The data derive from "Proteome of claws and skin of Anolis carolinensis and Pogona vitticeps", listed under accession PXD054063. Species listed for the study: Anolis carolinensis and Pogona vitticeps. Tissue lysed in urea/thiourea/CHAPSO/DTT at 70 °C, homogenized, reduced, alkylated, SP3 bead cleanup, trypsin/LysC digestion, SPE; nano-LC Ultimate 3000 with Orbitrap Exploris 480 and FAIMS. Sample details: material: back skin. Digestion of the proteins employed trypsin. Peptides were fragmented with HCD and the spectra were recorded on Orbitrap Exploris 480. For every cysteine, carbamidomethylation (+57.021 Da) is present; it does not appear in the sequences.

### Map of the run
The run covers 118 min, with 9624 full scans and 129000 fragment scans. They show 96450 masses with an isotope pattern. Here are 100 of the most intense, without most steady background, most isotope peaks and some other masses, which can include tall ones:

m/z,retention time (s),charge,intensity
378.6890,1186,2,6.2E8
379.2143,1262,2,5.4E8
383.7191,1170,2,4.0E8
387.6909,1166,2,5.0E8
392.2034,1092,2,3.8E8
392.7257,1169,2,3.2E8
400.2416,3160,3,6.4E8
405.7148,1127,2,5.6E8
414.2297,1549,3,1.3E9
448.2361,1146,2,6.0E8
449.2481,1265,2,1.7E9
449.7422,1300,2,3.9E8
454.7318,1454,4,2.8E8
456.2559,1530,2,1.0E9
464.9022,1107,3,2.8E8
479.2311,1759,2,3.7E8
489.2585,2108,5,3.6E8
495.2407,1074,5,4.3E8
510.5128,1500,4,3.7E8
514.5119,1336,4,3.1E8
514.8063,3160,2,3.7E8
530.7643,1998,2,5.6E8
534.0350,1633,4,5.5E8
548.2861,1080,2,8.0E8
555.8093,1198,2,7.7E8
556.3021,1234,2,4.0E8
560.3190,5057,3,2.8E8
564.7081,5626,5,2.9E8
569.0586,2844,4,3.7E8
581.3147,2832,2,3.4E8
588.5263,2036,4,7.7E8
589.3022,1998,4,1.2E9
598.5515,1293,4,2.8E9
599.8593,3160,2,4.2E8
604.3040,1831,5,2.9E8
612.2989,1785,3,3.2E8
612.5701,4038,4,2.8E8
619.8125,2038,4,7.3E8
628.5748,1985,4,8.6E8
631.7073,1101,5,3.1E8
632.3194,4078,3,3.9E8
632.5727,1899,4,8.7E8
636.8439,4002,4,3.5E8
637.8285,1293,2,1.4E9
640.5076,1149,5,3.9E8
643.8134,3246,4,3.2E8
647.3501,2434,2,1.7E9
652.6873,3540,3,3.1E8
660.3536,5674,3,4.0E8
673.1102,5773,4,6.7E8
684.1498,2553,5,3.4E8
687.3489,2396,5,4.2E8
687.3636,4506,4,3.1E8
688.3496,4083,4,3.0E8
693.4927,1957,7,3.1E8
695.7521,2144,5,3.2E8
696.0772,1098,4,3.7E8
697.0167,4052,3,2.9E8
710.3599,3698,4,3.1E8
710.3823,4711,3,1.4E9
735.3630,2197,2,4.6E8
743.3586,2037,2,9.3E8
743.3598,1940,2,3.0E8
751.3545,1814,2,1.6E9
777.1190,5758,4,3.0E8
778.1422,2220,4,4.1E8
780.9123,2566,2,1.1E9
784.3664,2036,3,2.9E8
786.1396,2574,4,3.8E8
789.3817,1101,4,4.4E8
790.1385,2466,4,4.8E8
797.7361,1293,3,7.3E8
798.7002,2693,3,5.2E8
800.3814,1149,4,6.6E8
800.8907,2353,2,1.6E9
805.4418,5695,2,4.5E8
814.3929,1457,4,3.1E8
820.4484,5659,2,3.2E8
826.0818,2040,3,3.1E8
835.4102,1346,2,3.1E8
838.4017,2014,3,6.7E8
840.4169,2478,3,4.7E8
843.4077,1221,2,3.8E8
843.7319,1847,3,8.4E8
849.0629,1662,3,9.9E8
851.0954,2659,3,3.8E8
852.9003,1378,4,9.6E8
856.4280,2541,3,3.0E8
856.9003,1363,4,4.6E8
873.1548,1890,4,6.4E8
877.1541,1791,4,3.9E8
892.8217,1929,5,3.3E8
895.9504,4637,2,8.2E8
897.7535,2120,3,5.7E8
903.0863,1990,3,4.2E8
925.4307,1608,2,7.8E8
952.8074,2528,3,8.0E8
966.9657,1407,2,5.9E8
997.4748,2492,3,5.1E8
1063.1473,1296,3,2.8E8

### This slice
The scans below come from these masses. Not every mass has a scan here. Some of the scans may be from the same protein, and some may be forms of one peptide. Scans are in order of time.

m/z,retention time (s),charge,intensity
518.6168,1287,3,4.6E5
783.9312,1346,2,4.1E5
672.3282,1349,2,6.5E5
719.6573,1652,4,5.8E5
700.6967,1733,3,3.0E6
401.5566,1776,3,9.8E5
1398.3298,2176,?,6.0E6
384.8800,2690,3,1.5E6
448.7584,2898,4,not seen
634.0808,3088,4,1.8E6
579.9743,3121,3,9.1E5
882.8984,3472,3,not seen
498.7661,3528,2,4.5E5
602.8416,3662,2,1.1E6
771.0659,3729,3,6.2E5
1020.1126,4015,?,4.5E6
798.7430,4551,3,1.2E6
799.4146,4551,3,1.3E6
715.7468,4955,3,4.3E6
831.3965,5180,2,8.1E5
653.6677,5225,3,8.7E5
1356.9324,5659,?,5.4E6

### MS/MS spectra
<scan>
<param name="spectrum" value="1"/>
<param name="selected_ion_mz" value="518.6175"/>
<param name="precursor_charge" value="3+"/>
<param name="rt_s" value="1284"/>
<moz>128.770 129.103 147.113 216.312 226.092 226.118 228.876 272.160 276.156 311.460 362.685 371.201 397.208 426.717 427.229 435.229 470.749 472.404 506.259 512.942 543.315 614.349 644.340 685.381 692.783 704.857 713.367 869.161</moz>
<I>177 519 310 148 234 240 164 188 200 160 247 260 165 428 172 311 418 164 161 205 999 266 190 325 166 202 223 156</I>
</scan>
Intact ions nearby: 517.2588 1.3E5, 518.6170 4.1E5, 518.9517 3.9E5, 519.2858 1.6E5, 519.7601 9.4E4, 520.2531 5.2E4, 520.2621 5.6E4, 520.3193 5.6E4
Leading candidate: KTREEPQAAPGLEK
Confidence: secure
Other possibilities: -
Protein: Proline-rich protein 33 (PRR33, A0A6J0TBM4)
Assigned peaks:
y1-H2O	129.103
y1	147.113
internal-PQ	226.118
y5^2	272.160
y2	276.156
b6-NH3^2	362.685
b6^2	371.201
internal-PGLE	397.208
b7-NH3^2	426.717
b7^2	435.229
b8^2	470.749
b9^2	506.259
parent-NH3^3	512.942
y5	543.315
y6	614.349
b5	644.340
y7	685.381
y13-NH3^2	704.857
y13^2	713.367

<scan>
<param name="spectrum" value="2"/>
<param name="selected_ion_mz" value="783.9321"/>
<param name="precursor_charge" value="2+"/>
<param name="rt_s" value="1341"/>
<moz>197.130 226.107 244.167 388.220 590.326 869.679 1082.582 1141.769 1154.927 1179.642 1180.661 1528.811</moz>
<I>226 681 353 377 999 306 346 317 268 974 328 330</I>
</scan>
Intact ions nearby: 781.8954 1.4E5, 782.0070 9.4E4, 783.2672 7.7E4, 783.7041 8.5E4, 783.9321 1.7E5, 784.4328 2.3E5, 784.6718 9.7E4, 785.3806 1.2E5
Leading candidate: KATSPPAGPAAATTTPK
Confidence: uncertain
Other possibilities: -
Protein: Microtubule-associated protein (LOC110082539, A0ABM5GME4), if the peptide is right
Assigned peaks:
y2	244.167
b4	388.220
y13^2	590.326
y12	1082.582
y13	1179.642

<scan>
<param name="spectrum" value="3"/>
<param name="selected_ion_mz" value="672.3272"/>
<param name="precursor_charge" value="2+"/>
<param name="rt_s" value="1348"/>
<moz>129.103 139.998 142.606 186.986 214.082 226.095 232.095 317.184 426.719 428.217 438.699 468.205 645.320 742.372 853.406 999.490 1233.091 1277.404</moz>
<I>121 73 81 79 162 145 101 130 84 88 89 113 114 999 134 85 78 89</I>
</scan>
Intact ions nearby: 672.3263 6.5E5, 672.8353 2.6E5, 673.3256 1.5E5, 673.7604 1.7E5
Leading candidate: SSGLEQPPASDQK
Confidence: probable
Other possibilities: -
Protein: Microtubule-associated protein (LOC110082539, A0ABM5GME4)
Assigned peaks:
y1-H2O	129.103
b3-H2O	214.082
b3	232.095
y8-H2O^2	426.719
internal-GLEQ	428.217
internal-PPASD	468.205
y6	645.320
y7	742.372
y8-NH3	853.406
y9	999.490

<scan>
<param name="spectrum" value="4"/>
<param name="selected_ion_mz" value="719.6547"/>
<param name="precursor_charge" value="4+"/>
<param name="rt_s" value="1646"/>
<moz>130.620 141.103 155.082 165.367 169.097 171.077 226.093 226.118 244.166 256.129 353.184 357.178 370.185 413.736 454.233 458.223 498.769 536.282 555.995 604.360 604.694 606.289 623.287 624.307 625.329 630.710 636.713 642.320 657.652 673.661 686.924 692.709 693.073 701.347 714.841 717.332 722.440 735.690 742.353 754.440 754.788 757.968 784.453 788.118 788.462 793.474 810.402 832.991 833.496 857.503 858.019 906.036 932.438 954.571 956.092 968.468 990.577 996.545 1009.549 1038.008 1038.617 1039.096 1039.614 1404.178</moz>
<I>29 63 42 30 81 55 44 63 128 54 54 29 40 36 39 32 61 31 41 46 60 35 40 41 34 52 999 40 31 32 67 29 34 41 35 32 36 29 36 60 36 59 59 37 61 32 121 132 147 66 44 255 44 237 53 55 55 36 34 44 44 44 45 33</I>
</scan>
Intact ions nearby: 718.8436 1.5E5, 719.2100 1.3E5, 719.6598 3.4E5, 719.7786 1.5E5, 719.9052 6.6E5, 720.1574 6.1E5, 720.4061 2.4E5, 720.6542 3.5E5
Leading candidate: SAPASTTPSPAPPGAAAAPASRPKPKPAVPK
Confidence: probable
Other possibilities: -
Protein: Microtubule-associated protein (LOC110082539, A0ABM5GME4)
Assigned peaks:
internal-AP-CO	141.103
internal-PG	155.082
internal-AP	169.097
internal-PGA	226.118
y2	244.166
b3	256.129
internal-PSPA	353.184
internal-PAST	357.178
internal-PASTT	458.223
y19^3	604.360
y19^3 M+1	604.694
y20^3	636.713
y13^2	686.924
y14^2	722.440
y15^2	757.968
y16^2	793.474
y18^2	857.503
y19^2	906.036
y20^2	954.571
b11	968.468
y22^2	1038.617

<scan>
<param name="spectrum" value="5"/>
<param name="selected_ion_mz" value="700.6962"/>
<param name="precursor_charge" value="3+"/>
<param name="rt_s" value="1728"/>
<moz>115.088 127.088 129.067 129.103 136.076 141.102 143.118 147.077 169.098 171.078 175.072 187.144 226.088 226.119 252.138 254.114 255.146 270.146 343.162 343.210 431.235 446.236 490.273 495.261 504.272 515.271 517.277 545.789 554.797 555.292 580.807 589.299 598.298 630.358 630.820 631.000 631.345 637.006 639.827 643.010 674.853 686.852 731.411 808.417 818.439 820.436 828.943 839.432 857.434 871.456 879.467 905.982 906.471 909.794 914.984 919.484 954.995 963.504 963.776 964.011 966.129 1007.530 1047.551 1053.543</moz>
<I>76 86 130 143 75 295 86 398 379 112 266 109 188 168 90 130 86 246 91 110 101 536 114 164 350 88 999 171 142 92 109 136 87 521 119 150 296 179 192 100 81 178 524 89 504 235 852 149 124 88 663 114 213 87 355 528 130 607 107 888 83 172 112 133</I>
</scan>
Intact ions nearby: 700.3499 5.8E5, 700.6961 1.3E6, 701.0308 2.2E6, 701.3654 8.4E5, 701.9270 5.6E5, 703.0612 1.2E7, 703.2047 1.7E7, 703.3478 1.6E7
Leading candidate: SSPATPRPSTAQTSTLASSPR
Confidence: secure
Other possibilities: -
Protein: Microtubule-associated protein (LOC110082539, A0ABM5GME4)
Assigned peaks:
internal-PA-CO	141.102
a2	147.077
internal-PA	169.098
b2	175.072
internal-PAT-H2O	252.138
b3-H2O	254.114
y2-NH3	255.146
internal-PAT	270.146
b4	343.162
y4	446.236
y10-H2O^2	515.271
y5	517.277
y6	630.358
y7	731.411
y8	818.439
y16-NH3^2	820.436
y16^2	828.943
b18^2	871.456
y17^2	879.467
y18-H2O^2	905.982
y18-NH3^2	906.471
y18^2	914.984
y9	919.484
y19-NH3^2	954.995
y19^2	963.504
y19^2 M+1	964.011
y10	1047.551
b11	1053.543

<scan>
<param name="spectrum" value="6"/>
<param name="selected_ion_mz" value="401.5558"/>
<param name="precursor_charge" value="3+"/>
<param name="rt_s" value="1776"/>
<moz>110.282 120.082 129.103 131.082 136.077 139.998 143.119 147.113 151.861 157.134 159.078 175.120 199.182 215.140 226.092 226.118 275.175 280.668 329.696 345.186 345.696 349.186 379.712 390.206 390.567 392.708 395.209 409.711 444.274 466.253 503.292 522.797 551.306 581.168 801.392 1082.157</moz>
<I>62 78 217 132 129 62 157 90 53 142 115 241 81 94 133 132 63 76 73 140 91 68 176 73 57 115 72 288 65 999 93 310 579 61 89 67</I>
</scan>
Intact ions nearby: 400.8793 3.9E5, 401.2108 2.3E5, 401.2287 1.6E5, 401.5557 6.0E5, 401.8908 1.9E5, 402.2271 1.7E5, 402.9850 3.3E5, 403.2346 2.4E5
Leading candidate: TGILEESAARR
Confidence: secure
Other possibilities: -
Protein: Synaptopodin (SYNPO, A0A6J0UP34)
Assigned peaks:
a2	131.082
b2	159.078
y1	175.120
y5^2	280.668
y6^2	345.186
y7^2	409.711
y8^2	466.253
y9^2	522.797
y10^2	551.306

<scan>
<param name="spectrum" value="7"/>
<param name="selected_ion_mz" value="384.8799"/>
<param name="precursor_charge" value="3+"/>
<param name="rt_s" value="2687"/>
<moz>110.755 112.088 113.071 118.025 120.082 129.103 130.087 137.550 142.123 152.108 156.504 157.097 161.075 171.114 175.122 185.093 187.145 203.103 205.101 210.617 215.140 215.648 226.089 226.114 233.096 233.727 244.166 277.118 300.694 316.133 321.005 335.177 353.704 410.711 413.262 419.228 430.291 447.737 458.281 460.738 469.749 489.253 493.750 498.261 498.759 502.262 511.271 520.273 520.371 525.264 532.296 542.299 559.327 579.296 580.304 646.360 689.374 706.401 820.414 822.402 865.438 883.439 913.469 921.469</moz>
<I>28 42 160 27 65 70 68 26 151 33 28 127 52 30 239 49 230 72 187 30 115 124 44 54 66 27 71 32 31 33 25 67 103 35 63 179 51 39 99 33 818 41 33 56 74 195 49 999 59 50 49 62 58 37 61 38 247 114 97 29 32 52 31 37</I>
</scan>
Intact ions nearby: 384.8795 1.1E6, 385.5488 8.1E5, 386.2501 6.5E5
Leading candidate: LTTMFEVRR
Confidence: secure
Other possibilities: -
Protein: Proline-rich protein 33 (PRR33, A0A6J0TBM4)
Assigned peaks:
Imm-R-NH3	112.088
Imm-F	120.082
y1	175.122
internal-TT-H2O	185.093
a2	187.145
internal-TT	203.103
internal-TM-CO	205.101
b2	215.140
y3^2	215.648
internal-TM	233.096
internal-FE	277.118
y5^2	353.704
y6-NH3^2	410.711
y3-NH3	413.262
y6^2	419.228
y3	430.291
y7^2	469.749
y8-H2O^2	511.271
y8^2	520.273
y4	559.327
y5-NH3	689.374
y5	706.401
y6-NH3	820.414
b7	822.402
y7-NH3	921.469

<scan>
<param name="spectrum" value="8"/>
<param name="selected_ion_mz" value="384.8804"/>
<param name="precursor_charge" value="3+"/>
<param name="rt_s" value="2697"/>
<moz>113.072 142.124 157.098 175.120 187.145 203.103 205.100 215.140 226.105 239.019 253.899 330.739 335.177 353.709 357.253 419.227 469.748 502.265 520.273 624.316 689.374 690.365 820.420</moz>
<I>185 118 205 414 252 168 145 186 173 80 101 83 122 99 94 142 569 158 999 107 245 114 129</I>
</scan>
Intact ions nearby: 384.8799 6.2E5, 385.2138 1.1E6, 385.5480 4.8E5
Same precursor as scan 7 and at about the same time. Recurring here: scan 7's b2, y1, y5^2, y6^2, y7^2 and y8^2.
Leading candidate: LTTMFEVRR
Confidence: secure
Other possibilities: -
Protein: Proline-rich protein 33 (PRR33, A0A6J0TBM4)
Assigned peaks:
y1	175.120
a2	187.145
internal-TT	203.103
b2	215.140
y5^2	353.709
y6^2	419.227
y7^2	469.748
y8^2	520.273
y5-NH3	689.374
y6-NH3	820.420

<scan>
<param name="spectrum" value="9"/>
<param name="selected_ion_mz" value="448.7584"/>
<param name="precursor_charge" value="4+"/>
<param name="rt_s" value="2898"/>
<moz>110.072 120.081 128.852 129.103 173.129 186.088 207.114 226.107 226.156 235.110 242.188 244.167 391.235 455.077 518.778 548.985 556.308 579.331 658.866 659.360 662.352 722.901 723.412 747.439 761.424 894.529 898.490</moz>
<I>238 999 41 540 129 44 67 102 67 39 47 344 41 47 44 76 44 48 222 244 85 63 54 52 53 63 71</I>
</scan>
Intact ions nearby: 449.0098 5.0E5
Leading candidate: FSIKPIAHHVSSPFPK
Confidence: probable
Other possibilities: -
Protein: Proline-rich protein 33 (PRR33, A0A6J0TBM4)
Assigned peaks:
Imm-H	110.072
Imm-F	120.081
y1-H2O	129.103
a2	207.114
y2-H2O	226.156
b2	235.110
internal-IK	242.188
y2	244.167
y3	391.235
y15^3	548.985
b5-NH3	556.308
y12^2	658.866
y6	662.352
y13^2	722.901
y7	761.424
b8	894.529
y8	898.490

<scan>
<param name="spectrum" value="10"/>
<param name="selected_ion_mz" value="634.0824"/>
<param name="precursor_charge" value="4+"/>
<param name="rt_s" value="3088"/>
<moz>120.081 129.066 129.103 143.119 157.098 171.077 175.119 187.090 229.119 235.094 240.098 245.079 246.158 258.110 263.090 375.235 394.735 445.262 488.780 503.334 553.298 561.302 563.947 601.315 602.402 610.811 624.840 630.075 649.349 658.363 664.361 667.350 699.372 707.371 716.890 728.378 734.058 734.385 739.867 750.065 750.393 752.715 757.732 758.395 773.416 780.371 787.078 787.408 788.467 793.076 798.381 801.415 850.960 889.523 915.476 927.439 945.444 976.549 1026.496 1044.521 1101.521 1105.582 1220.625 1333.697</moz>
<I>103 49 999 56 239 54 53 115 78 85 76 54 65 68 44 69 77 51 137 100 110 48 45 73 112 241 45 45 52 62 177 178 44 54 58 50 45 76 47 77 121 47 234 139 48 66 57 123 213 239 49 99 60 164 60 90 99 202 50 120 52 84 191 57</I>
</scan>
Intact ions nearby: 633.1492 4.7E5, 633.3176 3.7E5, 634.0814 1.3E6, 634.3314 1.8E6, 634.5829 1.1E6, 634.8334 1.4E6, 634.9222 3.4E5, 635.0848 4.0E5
Leading candidate: GVEQEPRGTFVIDESTGEVKVTR
Confidence: secure
Other possibilities: -
Protein: Cadherin-13 (CDH13, A0A6J0UAB1)
Assigned peaks:
Imm-F	120.081
a2	129.103
b2	157.098
y1	175.119
internal-VE	229.119
internal-EQ-H2O	240.098
internal-DE	245.079
internal-EQ	258.110
y3	375.235
y7^2	394.735
y8^2	445.262
y9^2	488.780
y4	503.334
y10^2	553.298
y5	602.402
y11^2	610.811
y12-H2O^2	658.363
y18^3	664.361
y12^2	667.350
y19^3	707.371
y13^2	716.890
y20^3	750.065
y20^3 M+1	750.393
b22^3	787.078
b22^3 M+1	787.408
y7	788.467
y21^3	793.076
y8	889.523
y9	976.549
b10	1101.521
y10	1105.582
y11	1220.625
y12	1333.697

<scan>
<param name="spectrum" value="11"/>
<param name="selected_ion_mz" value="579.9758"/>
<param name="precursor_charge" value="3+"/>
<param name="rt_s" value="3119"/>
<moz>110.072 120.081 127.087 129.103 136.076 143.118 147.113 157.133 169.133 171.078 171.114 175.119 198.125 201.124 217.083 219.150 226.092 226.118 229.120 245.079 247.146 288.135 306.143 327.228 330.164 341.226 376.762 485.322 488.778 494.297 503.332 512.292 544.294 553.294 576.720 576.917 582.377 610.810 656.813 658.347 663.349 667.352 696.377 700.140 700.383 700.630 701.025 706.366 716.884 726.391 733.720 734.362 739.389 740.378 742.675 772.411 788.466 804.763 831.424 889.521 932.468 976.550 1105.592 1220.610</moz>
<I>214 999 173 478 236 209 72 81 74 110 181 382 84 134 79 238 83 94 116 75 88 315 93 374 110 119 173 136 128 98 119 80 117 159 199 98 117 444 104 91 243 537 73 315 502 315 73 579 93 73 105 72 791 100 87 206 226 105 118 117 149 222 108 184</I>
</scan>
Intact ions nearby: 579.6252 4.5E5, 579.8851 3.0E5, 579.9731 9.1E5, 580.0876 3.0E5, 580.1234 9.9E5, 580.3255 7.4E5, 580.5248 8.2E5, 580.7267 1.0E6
Against scan 10, this peptide measures about 795.39 Da lighter. The peaks in common include scan 10's y9, y9^2, y10, y10^2, y11, y11^2, y12^2 and y13^2.
Leading candidate: GTFVIDESTGEVKVTR
Confidence: secure
Other possibilities: -
Protein: Cadherin-13 (CDH13, A0A6J0UAB1)
Assigned peaks:
Imm-F	120.081
y1	175.119
b3-H2O	288.135
b3	306.143
y4-H2O	485.322
y9^2	488.778
y4	503.332
y10-H2O^2	544.294
y10^2	553.294
y11^2	610.810
y12-H2O^2	658.347
y12^2	667.352
y13^2	716.884
y7	788.466
y8	889.521
y9	976.550
y10	1105.592
y11	1220.610

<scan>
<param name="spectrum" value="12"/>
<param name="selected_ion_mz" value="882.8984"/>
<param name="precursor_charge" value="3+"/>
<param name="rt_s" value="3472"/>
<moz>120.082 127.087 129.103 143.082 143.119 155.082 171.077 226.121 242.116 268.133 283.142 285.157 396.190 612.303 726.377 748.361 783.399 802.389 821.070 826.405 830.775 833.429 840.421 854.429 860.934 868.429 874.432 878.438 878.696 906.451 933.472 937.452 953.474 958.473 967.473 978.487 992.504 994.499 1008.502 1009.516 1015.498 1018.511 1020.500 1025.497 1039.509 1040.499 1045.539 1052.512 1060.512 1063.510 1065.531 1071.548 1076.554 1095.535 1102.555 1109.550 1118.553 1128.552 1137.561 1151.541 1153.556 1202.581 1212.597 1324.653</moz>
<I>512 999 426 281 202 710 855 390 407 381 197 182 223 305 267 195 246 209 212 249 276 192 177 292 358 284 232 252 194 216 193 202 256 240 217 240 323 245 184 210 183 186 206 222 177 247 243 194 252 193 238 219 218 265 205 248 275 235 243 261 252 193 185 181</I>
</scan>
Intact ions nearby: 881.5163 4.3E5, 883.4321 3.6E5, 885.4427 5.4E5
Leading candidate: not identified

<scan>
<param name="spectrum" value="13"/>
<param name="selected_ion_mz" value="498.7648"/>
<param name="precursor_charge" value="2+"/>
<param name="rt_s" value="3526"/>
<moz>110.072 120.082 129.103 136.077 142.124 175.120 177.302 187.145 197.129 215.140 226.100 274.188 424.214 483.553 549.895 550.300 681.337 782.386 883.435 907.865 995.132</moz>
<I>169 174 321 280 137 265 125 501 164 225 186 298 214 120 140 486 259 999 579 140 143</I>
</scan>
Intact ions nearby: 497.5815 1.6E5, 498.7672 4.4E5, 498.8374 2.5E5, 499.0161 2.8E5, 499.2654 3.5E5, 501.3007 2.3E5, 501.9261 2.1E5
Relative to scan 7, the neutral mass is about 156.10 Da lighter. Recurring here: scan 7's b2 and y1. Shifted by that mass: scan 7's y3 to 274.188 (y2 here), y5 to 550.300 (y4 here).
Leading candidate: LTTMFEVR
Confidence: secure
Other possibilities: -
Protein: Proline-rich protein 33 (PRR33, A0A6J0TBM4)
Assigned peaks:
Imm-F	120.082
y1	175.120
a2	187.145
b2-H2O	197.129
b2	215.140
y2	274.188
y4	550.300
y5	681.337
y6	782.386
y7	883.435

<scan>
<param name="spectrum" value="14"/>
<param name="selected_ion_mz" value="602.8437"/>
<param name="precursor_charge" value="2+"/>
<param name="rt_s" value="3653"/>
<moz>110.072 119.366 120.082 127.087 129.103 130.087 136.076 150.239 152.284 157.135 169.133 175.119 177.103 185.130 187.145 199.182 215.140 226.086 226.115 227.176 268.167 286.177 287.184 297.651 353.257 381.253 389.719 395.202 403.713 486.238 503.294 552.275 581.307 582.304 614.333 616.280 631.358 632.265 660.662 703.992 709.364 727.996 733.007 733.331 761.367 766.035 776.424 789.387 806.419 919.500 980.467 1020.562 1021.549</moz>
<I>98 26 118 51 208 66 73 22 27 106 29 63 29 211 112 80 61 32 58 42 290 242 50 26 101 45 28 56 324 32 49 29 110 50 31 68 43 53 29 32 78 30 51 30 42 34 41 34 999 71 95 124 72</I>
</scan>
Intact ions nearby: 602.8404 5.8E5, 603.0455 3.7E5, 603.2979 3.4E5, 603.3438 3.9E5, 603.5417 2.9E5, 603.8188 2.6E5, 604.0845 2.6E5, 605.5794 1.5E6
Leading candidate: LATLPQAFSTR
Confidence: secure
Other possibilities: -
Protein: Staphylococcal nuclease domain-containing protein (SND1, A0ABM5GLB7)
Assigned peaks:
Imm-F	120.082
a2	157.135
y1	175.119
b2	185.130
internal-TL-CO	187.145
internal-TL	215.140
b3-H2O	268.167
b3	286.177
b4-H2O	381.253
y7-NH3^2	395.202
y7^2	403.713
y5	581.307
y6	709.364
y7-NH3	789.387
y7	806.419
y8	919.500
y9	1020.562

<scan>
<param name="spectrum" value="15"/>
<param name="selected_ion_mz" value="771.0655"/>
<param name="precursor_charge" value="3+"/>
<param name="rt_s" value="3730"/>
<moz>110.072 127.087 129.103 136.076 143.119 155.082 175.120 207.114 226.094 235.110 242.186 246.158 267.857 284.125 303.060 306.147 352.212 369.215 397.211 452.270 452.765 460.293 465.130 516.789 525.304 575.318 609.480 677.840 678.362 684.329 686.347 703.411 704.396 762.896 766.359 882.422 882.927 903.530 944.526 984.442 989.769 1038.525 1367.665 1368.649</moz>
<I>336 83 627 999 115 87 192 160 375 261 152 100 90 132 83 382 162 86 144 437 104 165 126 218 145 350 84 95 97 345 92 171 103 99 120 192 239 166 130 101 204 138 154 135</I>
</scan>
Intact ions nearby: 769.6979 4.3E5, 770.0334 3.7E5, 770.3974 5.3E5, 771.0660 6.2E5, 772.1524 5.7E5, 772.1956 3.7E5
Leading candidate: YAALKSGELPSCESLKDTIAR isolated at M+2
Confidence: probable
Other possibilities: -
Protein: Phosphoglycerate mutase (pgam2, H9G5U9, Anolis carolinensis)
Assigned peaks:
Imm-Y	136.076
y1	175.120
a2	207.114
b2	235.110
internal-LK	242.186
y2	246.158
b3	306.147
y6^2	352.212
internal-GELP	397.211
y8^2	452.270
y4	460.293
y9^2	516.789
y5	575.318
y6	703.411
y8	903.530

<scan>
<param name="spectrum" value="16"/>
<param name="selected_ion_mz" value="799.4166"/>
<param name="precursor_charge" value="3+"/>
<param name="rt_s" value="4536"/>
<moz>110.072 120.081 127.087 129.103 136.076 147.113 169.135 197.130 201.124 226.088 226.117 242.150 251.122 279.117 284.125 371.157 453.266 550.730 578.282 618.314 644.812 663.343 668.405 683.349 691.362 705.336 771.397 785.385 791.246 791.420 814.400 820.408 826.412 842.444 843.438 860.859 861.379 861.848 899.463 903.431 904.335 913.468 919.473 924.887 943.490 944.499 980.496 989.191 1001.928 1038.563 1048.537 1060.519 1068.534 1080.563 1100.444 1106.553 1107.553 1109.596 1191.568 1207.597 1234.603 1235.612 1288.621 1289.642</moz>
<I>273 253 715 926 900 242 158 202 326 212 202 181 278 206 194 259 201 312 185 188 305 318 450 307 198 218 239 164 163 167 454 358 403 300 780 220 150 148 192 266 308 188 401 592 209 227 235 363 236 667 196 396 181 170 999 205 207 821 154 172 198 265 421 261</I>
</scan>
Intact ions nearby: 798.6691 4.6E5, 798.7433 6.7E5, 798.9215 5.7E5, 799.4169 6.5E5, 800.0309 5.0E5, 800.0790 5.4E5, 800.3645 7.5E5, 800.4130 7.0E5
Leading candidate: SLDREAVATYQLQVEITDASGK isolated at M+2
Confidence: probable
Other possibilities: -
Protein: Cadherin-13 (CDH13, A0A6J0UAB1)
Assigned peaks:
y1-H2O	129.103
Imm-Y	136.076
y1	147.113
b2	201.124
internal-AVA	242.150
y6	578.282
y7	691.362
b7	771.397
y8	820.408
b8	842.444
b15-H2O^2	843.438
y9	919.473
b9	943.490
b9 M+1	944.499
b10	1106.553
b10 M+1	1107.553
b11	1234.603
b11 M+1	1235.612

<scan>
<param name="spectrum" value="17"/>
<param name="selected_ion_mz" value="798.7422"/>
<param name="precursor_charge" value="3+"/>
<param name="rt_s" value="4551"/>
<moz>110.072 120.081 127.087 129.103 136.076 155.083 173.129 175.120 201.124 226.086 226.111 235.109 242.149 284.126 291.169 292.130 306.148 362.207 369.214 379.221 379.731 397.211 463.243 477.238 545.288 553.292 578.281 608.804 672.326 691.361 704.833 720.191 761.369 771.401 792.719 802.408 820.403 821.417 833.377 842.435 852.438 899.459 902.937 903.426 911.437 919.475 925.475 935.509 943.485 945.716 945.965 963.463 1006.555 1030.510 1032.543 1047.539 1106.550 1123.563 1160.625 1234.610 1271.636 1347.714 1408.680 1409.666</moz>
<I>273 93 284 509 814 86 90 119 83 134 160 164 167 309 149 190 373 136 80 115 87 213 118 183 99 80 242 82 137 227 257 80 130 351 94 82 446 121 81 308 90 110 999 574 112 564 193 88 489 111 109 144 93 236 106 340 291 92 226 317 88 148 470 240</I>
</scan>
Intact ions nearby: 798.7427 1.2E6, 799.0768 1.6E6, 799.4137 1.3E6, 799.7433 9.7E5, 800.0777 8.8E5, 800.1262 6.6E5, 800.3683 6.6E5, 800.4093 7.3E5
Leading candidate: SLDREAVATYQLQVEITDASGK
Confidence: probable
Other possibilities: -
Protein: Cadherin-13 (CDH13, A0A6J0UAB1)
Assigned peaks:
y1-H2O	129.103
Imm-Y	136.076
a2	173.129
b2	201.124
internal-QL	242.149
y3	291.169
internal-YQ	292.130
y4	362.207
b9-H2O^2	463.243
y5	477.238
y6	578.281
b11-H2O^2	608.804
b6	672.326
y7	691.361
b7	771.401
y8-H2O	802.408
y8	820.403
b8	842.435
b15^2	852.438
y9	919.475
b9-H2O	925.475
b9	943.485
y10-NH3	1030.510
y10	1047.539
b10	1106.550
y11	1160.625
b11	1234.610
y12-NH3	1271.636
b12	1347.714

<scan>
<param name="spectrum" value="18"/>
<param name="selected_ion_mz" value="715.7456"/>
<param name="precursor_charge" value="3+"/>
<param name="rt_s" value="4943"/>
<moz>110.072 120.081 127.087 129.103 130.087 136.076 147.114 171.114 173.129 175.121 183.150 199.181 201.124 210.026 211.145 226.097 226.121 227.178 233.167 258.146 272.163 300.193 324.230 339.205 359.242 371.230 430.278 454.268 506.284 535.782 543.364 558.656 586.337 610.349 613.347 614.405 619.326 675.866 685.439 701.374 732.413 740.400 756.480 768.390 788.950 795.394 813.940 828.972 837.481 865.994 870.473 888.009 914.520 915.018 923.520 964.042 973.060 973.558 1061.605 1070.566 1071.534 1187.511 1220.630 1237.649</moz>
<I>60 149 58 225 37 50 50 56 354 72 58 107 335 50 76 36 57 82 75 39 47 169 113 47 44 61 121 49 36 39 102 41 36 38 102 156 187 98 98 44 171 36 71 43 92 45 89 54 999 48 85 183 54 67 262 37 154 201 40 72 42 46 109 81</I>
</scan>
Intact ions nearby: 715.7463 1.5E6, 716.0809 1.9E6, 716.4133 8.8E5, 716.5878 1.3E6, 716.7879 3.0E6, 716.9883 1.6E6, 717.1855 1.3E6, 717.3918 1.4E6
Leading candidate: SIVATPILIPENQRPPFPR
Confidence: secure
Other possibilities: -
Protein: Cadherin-13 (CDH13, A0A6J0UAB1)
Assigned peaks:
Imm-F	120.081
internal-VA	171.114
a2	173.129
y1	175.121
internal-PI-CO	183.150
internal-IL-CO	199.181
b2	201.124
internal-PI	211.145
internal-IL	227.178
internal-VAT	272.163
b3	300.193
internal-PIL	324.230
b4	371.230
b5-H2O	454.268
y8^2	506.284
y5	613.347
y10^2	619.326
y11^2	675.866
y12^2	732.413
y13^2	788.950
y14-NH3^2	828.972
y14^2	837.481
y15^2	888.009
y16-H2O^2	914.520
y16-NH3^2	915.018
y16^2	923.520
y17-H2O^2	964.042
y17^2	973.060
y17^2 M+1	973.558
y10-NH3	1220.630
y10	1237.649

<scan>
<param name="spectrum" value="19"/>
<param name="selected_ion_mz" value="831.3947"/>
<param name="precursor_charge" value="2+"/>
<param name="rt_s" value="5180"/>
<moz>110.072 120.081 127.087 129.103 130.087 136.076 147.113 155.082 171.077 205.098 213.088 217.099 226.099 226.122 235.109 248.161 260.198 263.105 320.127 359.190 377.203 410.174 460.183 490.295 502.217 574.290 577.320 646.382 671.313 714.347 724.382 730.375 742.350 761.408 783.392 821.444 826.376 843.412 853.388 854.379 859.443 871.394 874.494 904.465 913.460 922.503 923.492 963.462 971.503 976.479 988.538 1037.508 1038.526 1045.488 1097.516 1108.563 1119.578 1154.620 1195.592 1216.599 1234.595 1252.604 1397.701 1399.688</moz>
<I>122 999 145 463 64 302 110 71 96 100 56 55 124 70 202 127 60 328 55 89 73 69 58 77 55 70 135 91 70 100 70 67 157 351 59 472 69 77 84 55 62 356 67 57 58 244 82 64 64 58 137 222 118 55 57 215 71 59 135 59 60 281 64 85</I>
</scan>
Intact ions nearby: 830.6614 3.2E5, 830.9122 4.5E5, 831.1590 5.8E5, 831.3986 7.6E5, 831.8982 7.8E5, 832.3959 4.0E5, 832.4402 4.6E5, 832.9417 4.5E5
Leading candidate: FDFGSADTPFSLETK
Confidence: secure
Other possibilities: -
Protein: Microtubule-associated protein (LOC110082539, A0ABM5GME4)
Assigned peaks:
Imm-F	120.081
y1-H2O	129.103
y1-NH3	130.087
y1	147.113
internal-FG	205.098
a2	235.109
y2	248.161
b2	263.105
internal-DFG	320.127
y3-H2O	359.190
y3	377.203
b3	410.174
y4	490.295
internal-PFSLE	574.290
y5	577.320
y6	724.382
y7	821.444
y8-H2O	904.465
y8	922.503
y9	1037.508
y10	1108.563
y11	1195.592
y12-H2O	1234.595
y12	1252.604
y13	1399.688

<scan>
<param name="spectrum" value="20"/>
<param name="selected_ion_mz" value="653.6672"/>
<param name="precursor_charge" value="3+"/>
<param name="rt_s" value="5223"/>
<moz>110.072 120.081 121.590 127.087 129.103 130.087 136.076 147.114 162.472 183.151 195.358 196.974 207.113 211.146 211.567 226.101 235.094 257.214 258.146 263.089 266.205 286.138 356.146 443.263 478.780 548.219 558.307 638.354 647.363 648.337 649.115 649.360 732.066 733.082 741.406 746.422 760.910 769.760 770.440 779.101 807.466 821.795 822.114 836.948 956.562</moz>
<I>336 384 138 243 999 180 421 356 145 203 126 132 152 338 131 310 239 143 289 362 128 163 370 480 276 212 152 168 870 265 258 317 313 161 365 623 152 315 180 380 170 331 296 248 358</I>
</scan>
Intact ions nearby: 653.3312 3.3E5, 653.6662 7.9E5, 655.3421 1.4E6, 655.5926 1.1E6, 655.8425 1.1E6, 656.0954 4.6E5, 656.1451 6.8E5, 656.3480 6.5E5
Leading candidate: MMVADVPEEPLVGFPAQK isolated at M+1
Confidence: probable
Other possibilities: -
Protein: Microtubule-associated protein (LOC110082539, A0ABM5GME4)
Assigned peaks:
Imm-F	120.081
y1-H2O	129.103
y1-NH3	130.087
y1	147.114
a2	235.094
y2-NH3	258.146
b2	263.089
internal-VAD	286.138
internal-PEE	356.146
y4	443.263
y9^2	478.780
b5	548.219
y6	647.363
y7	746.422
y9	956.562

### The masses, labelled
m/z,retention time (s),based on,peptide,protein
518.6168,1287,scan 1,KTREEPQAAPGLEK,PRR33
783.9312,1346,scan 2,KATSPPAGPAAATTTPK (uncertain),"Microtubule-associated protein (A0ABM5GME4), if the peptide is right"
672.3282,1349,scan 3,SSGLEQPPASDQK,Microtubule-associated protein (A0ABM5GME4)
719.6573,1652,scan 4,SAPASTTPSPAPPGAAAAPASRPKPKPAVPK,Microtubule-associated protein (A0ABM5GME4)
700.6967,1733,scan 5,SSPATPRPSTAQTSTLASSPR,Microtubule-associated protein (A0ABM5GME4)
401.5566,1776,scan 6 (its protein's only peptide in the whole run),TGILEESAARR,SYNPO (rests on one peptide)
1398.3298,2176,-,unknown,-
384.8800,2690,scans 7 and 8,LTTMFEVRR,PRR33
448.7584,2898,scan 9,FSIKPIAHHVSSPFPK,PRR33
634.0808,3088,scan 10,GVEQEPRGTFVIDESTGEVKVTR,CDH13
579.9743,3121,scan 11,GTFVIDESTGEVKVTR,CDH13
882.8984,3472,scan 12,unknown,-
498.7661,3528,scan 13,LTTMFEVR,PRR33
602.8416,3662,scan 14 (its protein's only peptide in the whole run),LATLPQAFSTR,SND1 (rests on one peptide)
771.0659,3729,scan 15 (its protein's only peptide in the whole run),YAALKSGELPSCESLKDTIAR isolated at M+2,pgam2 (rests on one peptide)
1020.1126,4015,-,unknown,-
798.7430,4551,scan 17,SLDREAVATYQLQVEITDASGK,CDH13
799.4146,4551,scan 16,SLDREAVATYQLQVEITDASGK isolated at M+2,CDH13
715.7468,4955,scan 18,SIVATPILIPENQRPPFPR,CDH13
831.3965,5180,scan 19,FDFGSADTPFSLETK,Microtubule-associated protein (A0ABM5GME4)
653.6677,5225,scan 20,MMVADVPEEPLVGFPAQK isolated at M+1,Microtubule-associated protein (A0ABM5GME4)
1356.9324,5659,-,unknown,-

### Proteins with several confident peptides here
- Scans 1, 7, 8, 9 and 13: 4 peptides of Proline-rich protein 33 (PRR33, A0A6J0TBM4). These scans cover residues 96-111, 414-427 and 497-505 of its 532 residues.
- Scans 3, 4, 5, 19 and 20: 5 peptides of Microtubule-associated protein (LOC110082539, A0ABM5GME4). These scans cover residues 654-671, 1014-1028, 1388-1400, 2164-2184 and 2223-2253 of its 2535 residues. Scan 2 may belong here too.
- Scans 10, 11, 16, 17 and 18: 4 peptides of Cadherin-13 (CDH13, A0A6J0UAB1). These scans cover residues 140-158 and 180-224 of its 712 residues.